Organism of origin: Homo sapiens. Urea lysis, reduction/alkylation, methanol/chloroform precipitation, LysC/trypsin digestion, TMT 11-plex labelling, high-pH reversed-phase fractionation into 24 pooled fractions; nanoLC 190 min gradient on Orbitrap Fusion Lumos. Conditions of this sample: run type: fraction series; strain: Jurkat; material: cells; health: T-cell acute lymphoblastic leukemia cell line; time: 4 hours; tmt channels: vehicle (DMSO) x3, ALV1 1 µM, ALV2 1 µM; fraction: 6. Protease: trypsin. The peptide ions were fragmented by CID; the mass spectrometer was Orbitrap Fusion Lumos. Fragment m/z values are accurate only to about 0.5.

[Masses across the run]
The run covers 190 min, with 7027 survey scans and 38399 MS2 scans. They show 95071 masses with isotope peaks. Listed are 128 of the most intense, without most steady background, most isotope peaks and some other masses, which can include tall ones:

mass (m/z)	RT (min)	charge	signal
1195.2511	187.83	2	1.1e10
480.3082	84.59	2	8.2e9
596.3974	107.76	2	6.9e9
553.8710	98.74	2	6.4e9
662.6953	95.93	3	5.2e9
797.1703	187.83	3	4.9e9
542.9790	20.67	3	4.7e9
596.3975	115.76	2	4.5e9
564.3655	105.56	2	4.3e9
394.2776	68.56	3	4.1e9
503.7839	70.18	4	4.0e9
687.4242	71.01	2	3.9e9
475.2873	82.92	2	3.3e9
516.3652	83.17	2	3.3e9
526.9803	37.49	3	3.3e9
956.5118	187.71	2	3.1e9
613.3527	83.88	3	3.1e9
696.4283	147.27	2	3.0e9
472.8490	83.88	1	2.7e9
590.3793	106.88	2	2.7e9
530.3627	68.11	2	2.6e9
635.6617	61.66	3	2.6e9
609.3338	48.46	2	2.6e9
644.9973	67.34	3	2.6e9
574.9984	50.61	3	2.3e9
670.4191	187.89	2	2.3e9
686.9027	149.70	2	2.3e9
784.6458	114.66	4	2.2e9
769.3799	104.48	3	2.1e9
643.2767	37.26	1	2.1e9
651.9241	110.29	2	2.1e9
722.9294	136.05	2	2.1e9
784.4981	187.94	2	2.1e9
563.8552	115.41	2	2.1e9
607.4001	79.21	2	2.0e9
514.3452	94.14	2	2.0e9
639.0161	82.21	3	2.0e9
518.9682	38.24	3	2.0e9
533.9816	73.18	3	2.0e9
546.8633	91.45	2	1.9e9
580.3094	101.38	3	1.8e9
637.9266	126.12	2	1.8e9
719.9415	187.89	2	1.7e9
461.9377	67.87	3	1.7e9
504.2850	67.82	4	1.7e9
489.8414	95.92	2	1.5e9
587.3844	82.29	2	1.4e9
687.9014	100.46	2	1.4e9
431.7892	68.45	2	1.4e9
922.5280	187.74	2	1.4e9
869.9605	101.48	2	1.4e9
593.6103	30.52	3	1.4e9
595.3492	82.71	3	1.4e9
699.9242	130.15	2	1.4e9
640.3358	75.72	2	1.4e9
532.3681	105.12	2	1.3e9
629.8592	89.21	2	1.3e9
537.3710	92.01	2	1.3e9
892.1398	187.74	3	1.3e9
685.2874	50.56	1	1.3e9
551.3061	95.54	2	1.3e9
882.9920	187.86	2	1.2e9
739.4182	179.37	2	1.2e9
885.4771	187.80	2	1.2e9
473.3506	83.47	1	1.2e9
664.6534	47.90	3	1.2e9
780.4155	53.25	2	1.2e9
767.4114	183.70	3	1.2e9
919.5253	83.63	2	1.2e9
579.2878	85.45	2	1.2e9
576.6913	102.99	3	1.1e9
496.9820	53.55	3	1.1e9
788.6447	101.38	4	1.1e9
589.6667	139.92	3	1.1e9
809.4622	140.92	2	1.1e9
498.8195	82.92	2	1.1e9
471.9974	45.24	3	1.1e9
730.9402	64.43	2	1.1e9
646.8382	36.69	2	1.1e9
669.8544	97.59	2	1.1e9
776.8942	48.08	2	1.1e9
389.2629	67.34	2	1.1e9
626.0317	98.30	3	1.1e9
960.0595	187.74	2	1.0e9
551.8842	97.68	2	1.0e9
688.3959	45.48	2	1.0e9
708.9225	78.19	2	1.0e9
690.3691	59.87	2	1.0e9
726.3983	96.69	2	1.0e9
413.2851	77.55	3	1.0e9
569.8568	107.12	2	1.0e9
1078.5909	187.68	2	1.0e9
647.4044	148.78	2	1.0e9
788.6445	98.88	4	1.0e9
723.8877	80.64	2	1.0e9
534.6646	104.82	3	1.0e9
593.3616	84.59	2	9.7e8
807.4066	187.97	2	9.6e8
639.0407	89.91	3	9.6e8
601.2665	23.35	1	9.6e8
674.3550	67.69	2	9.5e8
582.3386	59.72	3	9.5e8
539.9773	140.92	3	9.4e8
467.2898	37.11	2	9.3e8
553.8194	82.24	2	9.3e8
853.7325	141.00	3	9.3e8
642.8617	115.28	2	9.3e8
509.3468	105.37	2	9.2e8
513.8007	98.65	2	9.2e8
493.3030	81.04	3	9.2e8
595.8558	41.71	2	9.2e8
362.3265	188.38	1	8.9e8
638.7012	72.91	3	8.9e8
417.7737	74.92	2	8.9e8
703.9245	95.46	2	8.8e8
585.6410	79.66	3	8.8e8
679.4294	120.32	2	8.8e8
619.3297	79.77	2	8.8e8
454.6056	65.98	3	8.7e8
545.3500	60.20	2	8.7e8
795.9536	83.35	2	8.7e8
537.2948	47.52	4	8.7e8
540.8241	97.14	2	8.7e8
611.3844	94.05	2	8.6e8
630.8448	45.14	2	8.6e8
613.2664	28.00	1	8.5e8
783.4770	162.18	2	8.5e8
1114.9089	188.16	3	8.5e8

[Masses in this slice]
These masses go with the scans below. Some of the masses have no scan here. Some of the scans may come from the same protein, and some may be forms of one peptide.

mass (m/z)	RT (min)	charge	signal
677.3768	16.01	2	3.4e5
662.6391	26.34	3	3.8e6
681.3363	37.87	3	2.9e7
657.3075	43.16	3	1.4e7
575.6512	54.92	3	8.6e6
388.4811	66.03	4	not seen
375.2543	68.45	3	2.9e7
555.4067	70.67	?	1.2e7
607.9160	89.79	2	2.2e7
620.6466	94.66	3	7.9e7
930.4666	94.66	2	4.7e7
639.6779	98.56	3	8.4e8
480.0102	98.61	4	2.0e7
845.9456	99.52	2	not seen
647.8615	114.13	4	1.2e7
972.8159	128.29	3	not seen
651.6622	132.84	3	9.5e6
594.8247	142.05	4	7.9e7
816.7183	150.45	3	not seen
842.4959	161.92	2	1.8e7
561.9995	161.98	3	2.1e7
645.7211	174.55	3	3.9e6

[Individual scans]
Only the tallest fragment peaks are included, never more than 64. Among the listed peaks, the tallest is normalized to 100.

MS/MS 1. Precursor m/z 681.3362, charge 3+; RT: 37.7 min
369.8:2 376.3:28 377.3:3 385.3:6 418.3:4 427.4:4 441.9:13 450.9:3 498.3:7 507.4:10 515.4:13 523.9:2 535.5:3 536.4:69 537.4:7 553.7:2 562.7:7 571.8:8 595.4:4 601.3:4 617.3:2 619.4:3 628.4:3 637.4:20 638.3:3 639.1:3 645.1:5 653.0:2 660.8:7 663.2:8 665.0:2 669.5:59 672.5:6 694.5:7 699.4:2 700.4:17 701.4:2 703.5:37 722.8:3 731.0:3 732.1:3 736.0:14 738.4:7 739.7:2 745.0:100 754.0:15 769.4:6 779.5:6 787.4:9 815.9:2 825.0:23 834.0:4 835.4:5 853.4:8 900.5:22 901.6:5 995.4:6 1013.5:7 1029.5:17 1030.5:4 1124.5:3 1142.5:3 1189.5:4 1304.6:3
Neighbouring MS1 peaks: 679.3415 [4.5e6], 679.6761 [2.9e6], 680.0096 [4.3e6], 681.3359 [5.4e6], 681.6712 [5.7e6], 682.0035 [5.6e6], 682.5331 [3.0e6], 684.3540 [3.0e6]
Sequence: [TMT6plex]-ENQVSIEC[Carbamidomethyl]DTTC[Carbamidomethyl]K[TMT6plex] - 0.99
Fragment assignments: 376.3 [y1], 377.3 [y1 isotope], 441.9 [b6-H2O++], 450.9 [b6++], 507.4 [y6++], 515.4 [b7++], 536.4 [y2], 537.4 [y2 isotope], 571.8 [y7++], 595.4 [b8++], 601.3 [b3], 628.4 [y8++], 637.4 [y3], 638.3 [y3 isotope], 653.0 [b9++], 700.4 [b4], 701.4 [b4 isotope], 703.5 [b10++], 738.4 [y4], 745.0 [b11-H2O++], 754.0 [b11++], 769.4 [b5-H2O], 787.4 [b5], 825.0 [b12-H2O++], 835.4 [y5-H2O], 853.4 [y5], 900.5 [b6], 901.6 [b6 isotope], 1013.5 [y6], 1029.5 [b7], 1030.5 [b7 isotope], 1142.5 [y7], 1189.5 [b8], 1304.6 [b9]

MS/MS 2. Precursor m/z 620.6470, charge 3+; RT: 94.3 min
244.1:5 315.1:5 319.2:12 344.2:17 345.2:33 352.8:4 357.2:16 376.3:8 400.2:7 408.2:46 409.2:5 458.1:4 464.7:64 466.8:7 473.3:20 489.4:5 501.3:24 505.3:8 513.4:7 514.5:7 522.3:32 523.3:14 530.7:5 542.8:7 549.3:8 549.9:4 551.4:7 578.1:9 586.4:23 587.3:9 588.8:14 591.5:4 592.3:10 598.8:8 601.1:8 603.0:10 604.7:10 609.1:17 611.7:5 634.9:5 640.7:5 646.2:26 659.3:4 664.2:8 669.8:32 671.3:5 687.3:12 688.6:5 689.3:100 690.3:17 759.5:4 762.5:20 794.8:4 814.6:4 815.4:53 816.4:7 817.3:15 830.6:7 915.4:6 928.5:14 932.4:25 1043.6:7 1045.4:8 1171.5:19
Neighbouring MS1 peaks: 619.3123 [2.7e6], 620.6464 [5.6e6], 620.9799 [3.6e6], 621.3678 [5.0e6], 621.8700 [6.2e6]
Sequence: [TMT6plex]-AAEWQLDQPSWSGR - 0.99
Fragment assignments: 319.2 [y3], 344.2 [a2 or b4++], 345.2 [y6++], 400.2 [y7-H2O++], 408.2 [b5++], 464.7 [b6++], 466.8 [y8++], 473.3 [a3], 501.3 [b3], 505.3 [y4], 513.4 [b7-H2O++], 522.3 [b7++], 586.4 [b8++], 592.3 [y5], 634.9 [b9++], 669.8 [b10-H2O++], 687.3 [b4], 689.3 [y6], 690.3 [y6 isotope], 762.5 [b11-H2O++], 815.4 [b5], 816.4 [b5 isotope], 817.3 [y7], 915.4 [y8-NH3], 928.5 [b6], 932.4 [y8], 1043.6 [b7], 1045.4 [y9], 1171.5 [b8]

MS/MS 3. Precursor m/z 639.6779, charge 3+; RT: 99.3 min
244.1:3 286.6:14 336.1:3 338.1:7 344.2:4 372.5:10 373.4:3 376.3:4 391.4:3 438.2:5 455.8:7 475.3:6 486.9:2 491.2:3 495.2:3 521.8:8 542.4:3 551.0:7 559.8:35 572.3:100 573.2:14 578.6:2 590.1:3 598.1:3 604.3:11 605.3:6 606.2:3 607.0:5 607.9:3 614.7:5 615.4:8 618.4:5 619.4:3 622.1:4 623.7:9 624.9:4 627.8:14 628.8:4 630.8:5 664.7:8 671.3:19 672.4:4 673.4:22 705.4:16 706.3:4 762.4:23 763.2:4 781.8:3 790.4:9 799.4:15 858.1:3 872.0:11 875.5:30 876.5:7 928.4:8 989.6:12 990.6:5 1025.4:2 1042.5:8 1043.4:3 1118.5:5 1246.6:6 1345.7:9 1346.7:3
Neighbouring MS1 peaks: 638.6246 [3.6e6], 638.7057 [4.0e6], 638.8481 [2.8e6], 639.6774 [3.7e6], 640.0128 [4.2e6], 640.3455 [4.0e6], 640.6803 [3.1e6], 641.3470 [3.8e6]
Sequence: [TMT6plex]-FNLTGLNEQVPHYR - 0.99
Fragment assignments: 286.6 [y4++], 336.1 [y5++], 338.1 [y2], 475.3 [y3], 491.2 [b2], 495.2 [b7++], 521.8 [y8++], 559.8 [b8++], 572.3 [y4], 573.2 [y4 isotope], 604.3 [b3], 607.0 [y10++], 623.7 [b9++], 671.3 [y5], 672.4 [y5 isotope], 673.4 [b10++], 705.4 [b4], 706.3 [b4 isotope], 762.4 [b5], 763.2 [b5 isotope], 790.4 [b12++], 799.4 [y6], 872.0 [b13++], 875.5 [b6], 876.5 [b6 isotope], 928.4 [y7], 989.6 [b7], 990.6 [b7 isotope], 1025.4 [y8-NH3], 1042.5 [y8], 1043.4 [y8 isotope], 1118.5 [b8], 1246.6 [b9], 1345.7 [b10], 1346.7 [b10 isotope]

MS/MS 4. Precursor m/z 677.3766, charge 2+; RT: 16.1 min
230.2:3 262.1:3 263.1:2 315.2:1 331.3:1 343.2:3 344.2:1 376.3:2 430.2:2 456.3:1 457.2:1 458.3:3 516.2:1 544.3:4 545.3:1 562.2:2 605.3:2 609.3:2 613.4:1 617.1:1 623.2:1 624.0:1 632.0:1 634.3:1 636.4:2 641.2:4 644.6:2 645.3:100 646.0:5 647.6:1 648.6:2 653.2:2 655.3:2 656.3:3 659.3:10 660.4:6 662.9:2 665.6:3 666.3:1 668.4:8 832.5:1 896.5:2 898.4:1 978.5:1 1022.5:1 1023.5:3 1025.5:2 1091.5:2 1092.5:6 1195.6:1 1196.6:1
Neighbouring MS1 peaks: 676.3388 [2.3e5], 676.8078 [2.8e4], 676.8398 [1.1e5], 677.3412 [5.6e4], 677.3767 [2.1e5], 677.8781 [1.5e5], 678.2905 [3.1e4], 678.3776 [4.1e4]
Sequence: [TMT6plex]-TLDSMNSK[TMT6plex] - 0.20; alternatively [TMT6plex]-VEGSM[Oxidation]TQK[TMT6plex] - 0.20; alternatively something unlisted - 0.60
Different peptides fit this precursor.
Fragment assignments, taking the likeliest candidate: 668.4 [p-H2O++], 1023.5 [y7]

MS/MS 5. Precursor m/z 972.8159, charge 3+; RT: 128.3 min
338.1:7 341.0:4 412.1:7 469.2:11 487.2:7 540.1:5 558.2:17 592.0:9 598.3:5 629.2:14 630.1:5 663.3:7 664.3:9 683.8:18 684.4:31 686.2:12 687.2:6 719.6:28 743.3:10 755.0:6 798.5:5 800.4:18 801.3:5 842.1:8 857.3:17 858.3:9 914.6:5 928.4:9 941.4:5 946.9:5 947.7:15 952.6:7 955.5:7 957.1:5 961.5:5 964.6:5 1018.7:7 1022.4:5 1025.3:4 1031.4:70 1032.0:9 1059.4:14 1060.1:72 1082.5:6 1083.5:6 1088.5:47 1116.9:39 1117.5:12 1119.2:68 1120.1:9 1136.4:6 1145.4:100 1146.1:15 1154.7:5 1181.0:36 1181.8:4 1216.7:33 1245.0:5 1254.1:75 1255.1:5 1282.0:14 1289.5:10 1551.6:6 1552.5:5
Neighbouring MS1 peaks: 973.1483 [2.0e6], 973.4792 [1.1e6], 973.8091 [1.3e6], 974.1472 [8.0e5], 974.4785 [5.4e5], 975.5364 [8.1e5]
Sequence: no peptide assigned

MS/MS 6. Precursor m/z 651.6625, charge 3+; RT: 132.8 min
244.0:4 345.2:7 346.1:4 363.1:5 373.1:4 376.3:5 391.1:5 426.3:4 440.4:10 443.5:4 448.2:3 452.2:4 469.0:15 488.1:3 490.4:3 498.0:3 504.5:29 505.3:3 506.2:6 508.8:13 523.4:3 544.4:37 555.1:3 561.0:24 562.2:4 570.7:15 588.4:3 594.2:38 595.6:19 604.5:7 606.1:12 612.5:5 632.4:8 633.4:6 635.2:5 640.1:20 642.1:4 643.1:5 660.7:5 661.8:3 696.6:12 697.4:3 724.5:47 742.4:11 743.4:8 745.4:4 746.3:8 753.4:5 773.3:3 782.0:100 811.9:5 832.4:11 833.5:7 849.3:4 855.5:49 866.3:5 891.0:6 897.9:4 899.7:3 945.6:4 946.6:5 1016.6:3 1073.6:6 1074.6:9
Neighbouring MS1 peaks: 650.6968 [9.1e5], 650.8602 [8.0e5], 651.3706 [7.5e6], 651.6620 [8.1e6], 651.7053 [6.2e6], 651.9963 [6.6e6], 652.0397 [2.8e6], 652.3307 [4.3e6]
Sequence: GDAFDFNVALQDHFK[TMT6plex] - 0.99
Fragment assignments: 244.0 [b3], 373.1 [b4-H2O], 376.3 [y1], 391.1 [b4], 469.0 [b9++], 506.2 [b5], 508.8 [y6++], 523.4 [y2], 544.4 [y7++], 570.7 [y12+++], 594.2 [y8++], 635.2 [b6-H2O], 724.5 [y10++], 782.0 [y11++], 855.5 [y12++], 866.3 [b8], 891.0 [y13++], 1016.6 [y6]

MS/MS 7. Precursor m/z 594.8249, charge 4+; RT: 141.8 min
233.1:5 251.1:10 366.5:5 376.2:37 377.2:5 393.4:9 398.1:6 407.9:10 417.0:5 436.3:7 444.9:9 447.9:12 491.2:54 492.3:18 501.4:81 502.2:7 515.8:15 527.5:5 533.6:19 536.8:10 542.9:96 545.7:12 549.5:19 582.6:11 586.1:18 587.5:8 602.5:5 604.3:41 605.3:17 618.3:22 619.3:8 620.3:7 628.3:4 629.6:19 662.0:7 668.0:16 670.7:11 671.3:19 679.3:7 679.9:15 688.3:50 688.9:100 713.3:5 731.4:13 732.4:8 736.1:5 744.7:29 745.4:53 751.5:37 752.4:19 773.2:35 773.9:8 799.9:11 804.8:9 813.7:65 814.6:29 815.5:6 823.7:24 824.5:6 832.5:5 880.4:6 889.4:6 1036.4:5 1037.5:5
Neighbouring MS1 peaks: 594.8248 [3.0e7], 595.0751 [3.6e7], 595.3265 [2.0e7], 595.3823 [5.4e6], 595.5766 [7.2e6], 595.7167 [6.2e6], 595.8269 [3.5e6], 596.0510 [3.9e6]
Sequence: [TMT6plex]-YPQLTGFHSDLHFLDK[TMT6plex] - 0.99
Fragment assignments: 376.2 [y1], 377.2 [y1 isotope], 444.9 [y5++], 447.9 [y9+++], 491.2 [y2], 492.3 [y2 isotope], 501.4 [y6++], 515.8 [y11+++], 542.9 [b12+++], 549.5 [y12+++], 587.5 [b8++], 602.5 [y8++], 604.3 [y3], 605.3 [y3 isotope], 618.3 [b3], 619.3 [b3 isotope], 629.6 [b14+++ or y14+++], 671.3 [y9++], 688.3 [b10++], 713.3 [b4-H2O], 731.4 [b4], 732.4 [b4 isotope], 744.7 [b11++ or y10++], 751.5 [y4], 752.4 [y4 isotope], 773.2 [y11++], 813.7 [b12++], 823.7 [y12++], 832.5 [b5], 880.4 [y13++], 889.4 [b6], 1036.4 [b7]

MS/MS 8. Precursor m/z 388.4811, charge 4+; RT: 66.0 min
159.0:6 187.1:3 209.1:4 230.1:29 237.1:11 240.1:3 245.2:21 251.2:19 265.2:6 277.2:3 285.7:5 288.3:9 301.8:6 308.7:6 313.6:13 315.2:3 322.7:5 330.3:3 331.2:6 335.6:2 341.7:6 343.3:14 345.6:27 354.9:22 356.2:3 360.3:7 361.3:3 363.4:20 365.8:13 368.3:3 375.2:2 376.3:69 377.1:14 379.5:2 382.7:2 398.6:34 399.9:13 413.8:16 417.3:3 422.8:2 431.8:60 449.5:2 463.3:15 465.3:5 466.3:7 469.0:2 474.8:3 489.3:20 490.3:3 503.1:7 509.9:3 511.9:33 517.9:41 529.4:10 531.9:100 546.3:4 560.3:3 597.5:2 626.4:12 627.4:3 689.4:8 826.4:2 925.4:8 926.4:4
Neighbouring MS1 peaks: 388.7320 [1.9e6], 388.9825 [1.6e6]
Sequence: [TMT6plex]-LWC[Carbamidomethyl]HVHLK[TMT6plex] - 0.99
Fragment assignments: 159.0 [imm W], 245.2 [y2++], 288.3 [y5+++], 315.2 [a1], 343.3 [b1], 354.9 [b6+++ or y4-NH3++], 363.4 [y4++], 376.3 [y1], 377.1 [y1 isotope], 413.8 [b4++], 431.8 [y5++], 463.3 [b5++], 489.3 [y2], 490.3 [y2 isotope], 511.9 [y6++], 529.4 [b2], 531.9 [b6++], 626.4 [y3], 627.4 [y3 isotope], 689.4 [b3], 826.4 [b4], 925.4 [b5], 926.4 [b5 isotope]

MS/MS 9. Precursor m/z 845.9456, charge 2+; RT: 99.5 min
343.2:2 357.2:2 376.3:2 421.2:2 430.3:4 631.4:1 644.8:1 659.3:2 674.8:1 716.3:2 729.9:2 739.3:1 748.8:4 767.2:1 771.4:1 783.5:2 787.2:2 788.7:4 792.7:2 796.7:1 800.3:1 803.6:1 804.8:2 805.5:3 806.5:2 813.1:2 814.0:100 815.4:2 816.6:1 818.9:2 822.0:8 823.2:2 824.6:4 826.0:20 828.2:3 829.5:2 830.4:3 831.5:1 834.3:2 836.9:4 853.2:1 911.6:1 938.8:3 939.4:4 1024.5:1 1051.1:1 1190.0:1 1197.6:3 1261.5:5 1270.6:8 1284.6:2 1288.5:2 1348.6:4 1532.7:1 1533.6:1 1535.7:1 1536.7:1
Sequence: [TMT6plex]-LSPGAQQLMDM[Oxidation]VR - 0.90
Fragment assignments: 343.2 [b1], 421.2 [y3], 430.3 [b2], 783.5 [b6], 836.9 [p-H2O++], 1261.5 [y11], 1270.6 [b10], 1348.6 [y12]

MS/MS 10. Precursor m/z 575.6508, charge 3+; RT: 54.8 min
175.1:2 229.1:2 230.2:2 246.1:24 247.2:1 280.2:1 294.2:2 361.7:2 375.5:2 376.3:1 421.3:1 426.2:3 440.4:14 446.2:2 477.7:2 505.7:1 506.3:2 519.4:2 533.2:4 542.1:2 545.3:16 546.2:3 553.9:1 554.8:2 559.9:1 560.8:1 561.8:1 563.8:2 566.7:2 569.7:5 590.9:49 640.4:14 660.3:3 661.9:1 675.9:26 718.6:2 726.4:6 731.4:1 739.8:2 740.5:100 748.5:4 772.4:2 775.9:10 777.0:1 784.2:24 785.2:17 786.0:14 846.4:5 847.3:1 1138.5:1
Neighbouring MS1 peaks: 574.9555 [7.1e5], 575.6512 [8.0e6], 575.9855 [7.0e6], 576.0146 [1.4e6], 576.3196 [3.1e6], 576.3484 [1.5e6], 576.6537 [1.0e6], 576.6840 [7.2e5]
Sequence: [TMT6plex]-K[TMT6plex]YEWDVAEAR - 0.99
Fragment assignments: 175.1 [y1], 229.1 [y2-NH3], 246.1 [y2], 440.4 [b3++], 533.2 [b4++], 545.3 [y5], 546.2 [y5 isotope], 590.9 [b5++], 640.4 [b6++], 660.3 [y6], 675.9 [b7++], 740.5 [b8++], 775.9 [b9++], 846.4 [y7], 847.3 [y7 isotope], 1138.5 [y9]

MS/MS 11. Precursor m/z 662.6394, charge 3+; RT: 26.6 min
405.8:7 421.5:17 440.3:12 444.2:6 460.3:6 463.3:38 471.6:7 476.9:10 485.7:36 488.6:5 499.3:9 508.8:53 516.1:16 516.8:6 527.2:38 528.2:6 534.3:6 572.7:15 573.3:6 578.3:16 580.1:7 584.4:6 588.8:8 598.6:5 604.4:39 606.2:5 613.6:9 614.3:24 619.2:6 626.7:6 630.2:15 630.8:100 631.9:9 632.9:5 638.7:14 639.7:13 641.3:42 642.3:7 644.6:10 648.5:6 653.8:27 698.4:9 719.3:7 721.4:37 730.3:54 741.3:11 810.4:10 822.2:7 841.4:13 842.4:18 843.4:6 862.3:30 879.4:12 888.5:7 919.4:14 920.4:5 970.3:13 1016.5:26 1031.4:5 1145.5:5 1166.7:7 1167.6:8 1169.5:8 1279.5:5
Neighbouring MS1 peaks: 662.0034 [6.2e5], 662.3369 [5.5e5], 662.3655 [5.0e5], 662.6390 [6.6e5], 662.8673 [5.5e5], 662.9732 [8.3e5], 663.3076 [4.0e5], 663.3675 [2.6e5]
Sequence: [TMT6plex]-C[Carbamidomethyl]HPGEC[Carbamidomethyl]PPC[Carbamidomethyl]VQM[Oxidation]LR - 0.90
Fragment assignments: 405.8 [b5++], 460.3 [y7++], 485.7 [b6++], 499.3 [a2], 508.8 [y8++], 527.2 [b2], 528.2 [b2 isotope], 534.3 [b7++], 588.8 [y9++], 606.2 [b3-H2O], 721.4 [y12-H2O++], 730.3 [y12++], 810.4 [b5], 822.2 [y6], 919.4 [y7], 920.4 [y7 isotope], 970.3 [b6], 1016.5 [y8]

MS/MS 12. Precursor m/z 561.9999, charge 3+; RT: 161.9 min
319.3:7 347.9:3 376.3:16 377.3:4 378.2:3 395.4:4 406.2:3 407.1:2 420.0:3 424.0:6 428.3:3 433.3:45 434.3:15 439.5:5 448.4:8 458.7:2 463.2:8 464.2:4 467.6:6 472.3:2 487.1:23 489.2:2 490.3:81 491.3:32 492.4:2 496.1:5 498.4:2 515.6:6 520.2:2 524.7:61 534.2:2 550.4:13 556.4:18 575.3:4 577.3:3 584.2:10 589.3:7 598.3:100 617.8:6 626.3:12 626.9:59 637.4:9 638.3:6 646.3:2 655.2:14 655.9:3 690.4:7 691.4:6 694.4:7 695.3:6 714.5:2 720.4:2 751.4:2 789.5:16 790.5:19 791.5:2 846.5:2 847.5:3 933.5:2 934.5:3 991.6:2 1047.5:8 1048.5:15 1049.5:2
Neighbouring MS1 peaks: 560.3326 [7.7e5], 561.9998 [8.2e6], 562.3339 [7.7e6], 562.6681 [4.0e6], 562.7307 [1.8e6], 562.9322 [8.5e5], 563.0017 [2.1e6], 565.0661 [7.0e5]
Sequence: [TMT6plex]-SLFLVGSGGFGGK[TMT6plex] - 0.99
Fragment assignments: 376.3 [y1], 377.3 [y1 isotope], 433.3 [y2], 434.3 [y2 isotope], 448.4 [y8++], 472.3 [y3-H2O], 490.3 [y3], 491.3 [y3 isotope], 524.7 [b9++], 556.4 [p-H2O+++], 577.3 [b3], 598.3 [b10++], 626.3 [b11++], 637.4 [y4], 655.2 [b12++], 690.4 [b4], 694.4 [y5], 751.4 [y6], 789.5 [b5], 846.5 [b6], 933.5 [b7], 1047.5 [b9]

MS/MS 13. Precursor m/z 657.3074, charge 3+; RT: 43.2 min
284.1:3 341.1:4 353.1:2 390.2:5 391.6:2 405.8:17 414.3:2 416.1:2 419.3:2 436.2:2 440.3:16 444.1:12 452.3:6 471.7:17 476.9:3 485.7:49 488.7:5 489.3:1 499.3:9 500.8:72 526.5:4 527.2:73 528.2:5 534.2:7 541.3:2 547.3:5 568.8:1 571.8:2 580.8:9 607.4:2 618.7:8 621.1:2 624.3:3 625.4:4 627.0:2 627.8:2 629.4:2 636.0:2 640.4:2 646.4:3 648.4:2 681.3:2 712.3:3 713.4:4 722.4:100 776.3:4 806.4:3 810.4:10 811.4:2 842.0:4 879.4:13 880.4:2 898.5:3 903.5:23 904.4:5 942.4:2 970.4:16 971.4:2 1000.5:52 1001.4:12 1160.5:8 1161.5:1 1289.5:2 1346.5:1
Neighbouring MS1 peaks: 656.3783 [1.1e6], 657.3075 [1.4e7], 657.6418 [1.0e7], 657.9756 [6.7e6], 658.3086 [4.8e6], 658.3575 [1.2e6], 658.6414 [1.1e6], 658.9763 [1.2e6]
Relative to scan 11, the neutral mass is about 16.00 Da lighter. Shared peaks include scan 11's b2, b5, b5++, b6, b6++ and b7++. Moved by the same mass, divided by the ion's charge: scan 11's y6 to 806.4, y7 to 903.5, y7++ to 452.3, y8 to 1000.5, y8++ to 500.8.
Sequence: [TMT6plex]-C[Carbamidomethyl]HPGEC[Carbamidomethyl]PPC[Carbamidomethyl]VQMLR - 0.99
Fragment assignments: 341.1 [b4++], 390.2 [b1], 405.8 [b5++], 419.3 [y3], 452.3 [y7++], 485.7 [b6++], 499.3 [a2], 500.8 [y8++], 527.2 [b2], 528.2 [b2 isotope], 534.2 [b7++], 547.3 [y4], 571.8 [y9-H2O++], 580.8 [y9++], 624.3 [b3], 629.4 [y5-NH3], 646.4 [y5], 681.3 [b4], 712.3 [b10++], 713.4 [y12-H2O++], 722.4 [y12++], 776.3 [b11++], 806.4 [y6], 810.4 [b5], 811.4 [b5 isotope], 842.0 [b12++], 898.5 [b13++], 903.5 [y7], 904.4 [y7 isotope], 970.4 [b6], 971.4 [b6 isotope], 1000.5 [y8], 1001.4 [y8 isotope], 1160.5 [y9], 1161.5 [y9 isotope], 1346.5 [y11]

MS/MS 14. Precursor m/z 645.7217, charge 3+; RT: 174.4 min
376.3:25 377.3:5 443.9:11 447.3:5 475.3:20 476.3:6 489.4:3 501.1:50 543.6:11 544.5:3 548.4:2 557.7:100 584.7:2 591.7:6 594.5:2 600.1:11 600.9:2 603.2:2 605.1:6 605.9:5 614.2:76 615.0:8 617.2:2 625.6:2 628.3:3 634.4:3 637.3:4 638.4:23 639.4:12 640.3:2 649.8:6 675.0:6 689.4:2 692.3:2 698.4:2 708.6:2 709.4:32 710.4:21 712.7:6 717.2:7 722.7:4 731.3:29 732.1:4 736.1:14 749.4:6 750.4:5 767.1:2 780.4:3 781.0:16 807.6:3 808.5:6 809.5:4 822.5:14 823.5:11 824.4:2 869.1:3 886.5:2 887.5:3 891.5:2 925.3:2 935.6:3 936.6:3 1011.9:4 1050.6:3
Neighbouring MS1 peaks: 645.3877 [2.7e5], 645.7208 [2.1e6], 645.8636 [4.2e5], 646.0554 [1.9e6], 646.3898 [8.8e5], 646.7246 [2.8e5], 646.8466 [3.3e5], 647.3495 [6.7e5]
Sequence: [TMT6plex]-YSVGIHNLLAYVK[TMT6plex] - 0.99
Fragment assignments: 376.3 [y1], 377.3 [y1 isotope], 443.9 [b6++], 475.3 [y2], 476.3 [y2 isotope], 501.1 [b7++], 557.7 [b8++], 614.2 [b9++], 638.4 [y3], 639.4 [y3 isotope], 709.4 [y4], 731.3 [b11++ or b5-H2O], 749.4 [b5], 822.5 [y5], 886.5 [b6], 935.6 [y6]

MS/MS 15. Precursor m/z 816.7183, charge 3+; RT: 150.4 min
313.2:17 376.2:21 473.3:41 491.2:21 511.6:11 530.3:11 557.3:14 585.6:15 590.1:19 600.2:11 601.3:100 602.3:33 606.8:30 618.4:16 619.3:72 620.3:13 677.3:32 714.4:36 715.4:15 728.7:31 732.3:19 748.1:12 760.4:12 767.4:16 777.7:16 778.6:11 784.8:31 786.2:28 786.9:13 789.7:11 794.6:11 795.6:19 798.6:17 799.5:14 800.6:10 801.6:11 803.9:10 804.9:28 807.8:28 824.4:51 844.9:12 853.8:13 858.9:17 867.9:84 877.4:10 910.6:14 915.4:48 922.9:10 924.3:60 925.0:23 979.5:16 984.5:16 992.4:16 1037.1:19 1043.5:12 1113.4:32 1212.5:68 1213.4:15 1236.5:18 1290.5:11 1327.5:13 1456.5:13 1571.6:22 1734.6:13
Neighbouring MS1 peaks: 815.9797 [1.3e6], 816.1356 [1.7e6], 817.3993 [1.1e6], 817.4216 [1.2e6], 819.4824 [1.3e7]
Sequence: [TMT6plex]-GNEFFC[Carbamidomethyl]EVDED[Dehydrated]YIQDK[TMT6plex] - 0.25; alternatively [TMT6plex]-GNEFFC[Carbamidomethyl]EVDEDYIQD[Dehydrated]K[TMT6plex] - 0.20; alternatively something unlisted - 0.55
The doubt is over which residue is modified.
Fragment assignments, taking the likeliest candidate: 376.2 [y1], 473.3 [y2-H2O], 491.2 [y2], 530.3 [b3], 557.3 [b7++], 601.3 [y3-H2O], 602.3 [y3-H2O isotope], 606.8 [b8++], 619.3 [y3], 620.3 [y3 isotope], 677.3 [b4], 714.4 [y4-H2O], 728.7 [b10++], 732.3 [y4], 777.7 [b11++], 803.9 [y11-H2O++], 824.4 [b5], 858.9 [b12++], 877.4 [y12-H2O++ or y5-H2O], 915.4 [b13++], 979.5 [b14++], 984.5 [b6], 992.4 [y6], 1037.1 [b15++], 1113.4 [b7], 1212.5 [b8], 1213.4 [b8 isotope], 1236.5 [y8], 1327.5 [b9], 1456.5 [b10]

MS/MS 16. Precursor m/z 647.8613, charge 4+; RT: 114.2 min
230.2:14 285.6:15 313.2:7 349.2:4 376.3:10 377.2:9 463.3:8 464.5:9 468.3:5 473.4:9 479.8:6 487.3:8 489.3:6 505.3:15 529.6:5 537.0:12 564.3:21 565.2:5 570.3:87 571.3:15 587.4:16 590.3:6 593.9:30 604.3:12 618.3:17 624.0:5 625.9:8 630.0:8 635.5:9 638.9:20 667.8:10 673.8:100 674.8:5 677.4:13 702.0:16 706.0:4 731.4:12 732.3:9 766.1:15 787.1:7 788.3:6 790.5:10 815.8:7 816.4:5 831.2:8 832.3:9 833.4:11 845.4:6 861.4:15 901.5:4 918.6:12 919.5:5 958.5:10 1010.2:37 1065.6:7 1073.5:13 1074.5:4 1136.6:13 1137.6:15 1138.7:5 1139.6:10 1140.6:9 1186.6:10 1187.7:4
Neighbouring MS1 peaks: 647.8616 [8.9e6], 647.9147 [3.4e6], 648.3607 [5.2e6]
Sequence: [TMT6plex]-SLGGDEGLDITQDMK[TMT6plex]PPK[TMT6plex] - 0.99
Fragment assignments: 285.6 [y3++], 376.3 [y1], 464.5 [y4++], 473.4 [y2], 487.3 [b3], 570.3 [y3], 571.3 [y3 isotope], 587.4 [y6++], 593.9 [b10++], 635.5 [b11-H2O++], 766.1 [b13++], 815.8 [y10++], 845.4 [b7], 958.5 [b8], 1010.2 [b15++], 1073.5 [b9], 1074.5 [b9 isotope], 1136.6 [y17++], 1186.6 [b10], 1187.7 [b10 isotope]

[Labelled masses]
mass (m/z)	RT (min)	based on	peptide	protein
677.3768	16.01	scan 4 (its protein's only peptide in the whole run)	[TMT6plex]-TLDSMNSK[TMT6plex] (only a guess)	GYS1, if the peptide is right (rests on one peptide)
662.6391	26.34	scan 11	[TMT6plex]-C[Carbamidomethyl]HPGEC[Carbamidomethyl]PPC[Carbamidomethyl]VQM[Oxidation]LR	NFXL1
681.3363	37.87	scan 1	[TMT6plex]-ENQVSIEC[Carbamidomethyl]DTTC[Carbamidomethyl]K[TMT6plex]	NFXL1
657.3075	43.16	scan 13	[TMT6plex]-C[Carbamidomethyl]HPGEC[Carbamidomethyl]PPC[Carbamidomethyl]VQMLR	NFXL1
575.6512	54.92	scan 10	[TMT6plex]-K[TMT6plex]YEWDVAEAR	EEF2
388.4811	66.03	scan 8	[TMT6plex]-LWC[Carbamidomethyl]HVHLK[TMT6plex]	BAZ1B
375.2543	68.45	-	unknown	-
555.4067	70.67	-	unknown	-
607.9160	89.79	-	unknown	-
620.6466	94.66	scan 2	[TMT6plex]-AAEWQLDQPSWSGR	NECAP2
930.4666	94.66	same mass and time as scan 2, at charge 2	[TMT6plex]-AAEWQLDQPSWSGR	NECAP2
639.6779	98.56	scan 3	[TMT6plex]-FNLTGLNEQVPHYR	CSNK2B
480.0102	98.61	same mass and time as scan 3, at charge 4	[TMT6plex]-FNLTGLNEQVPHYR	CSNK2B
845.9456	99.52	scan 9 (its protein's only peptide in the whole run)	[TMT6plex]-LSPGAQQLMDM[Oxidation]VR	PAAT (rests on one peptide)
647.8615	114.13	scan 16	[TMT6plex]-SLGGDEGLDITQDMK[TMT6plex]PPK[TMT6plex]	GINS1
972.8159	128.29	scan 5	unknown	-
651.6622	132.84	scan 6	GDAFDFNVALQDHFK[TMT6plex]	NECAP2
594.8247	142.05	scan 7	[TMT6plex]-YPQLTGFHSDLHFLDK[TMT6plex]	FMNL1
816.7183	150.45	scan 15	[TMT6plex]-GNEFFC[Carbamidomethyl]EVDED[Dehydrated]YIQDK[TMT6plex] (only a guess)	CSNK2B, if the peptide is right
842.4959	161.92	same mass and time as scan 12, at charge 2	[TMT6plex]-SLFLVGSGGFGGK[TMT6plex]	HSD17B4
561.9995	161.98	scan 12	[TMT6plex]-SLFLVGSGGFGGK[TMT6plex]	HSD17B4
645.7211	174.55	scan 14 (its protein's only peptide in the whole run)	[TMT6plex]-YSVGIHNLLAYVK[TMT6plex]	IFIT1 (rests on one peptide)

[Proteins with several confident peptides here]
- Scans 1, 11 and 13: 2 peptides of NF-X1-type zinc finger protein NFXL1 (NFXL1, Q6ZNB6). These scans cover residues 721-734 and 816-828 of its 911 residues.
- Scans 2 and 6: 2 peptides of Adaptin ear-binding coat-associated protein 2 (NECAP2, Q9NVZ3). These scans cover residues 32-45 and 113-127 of its 263 residues.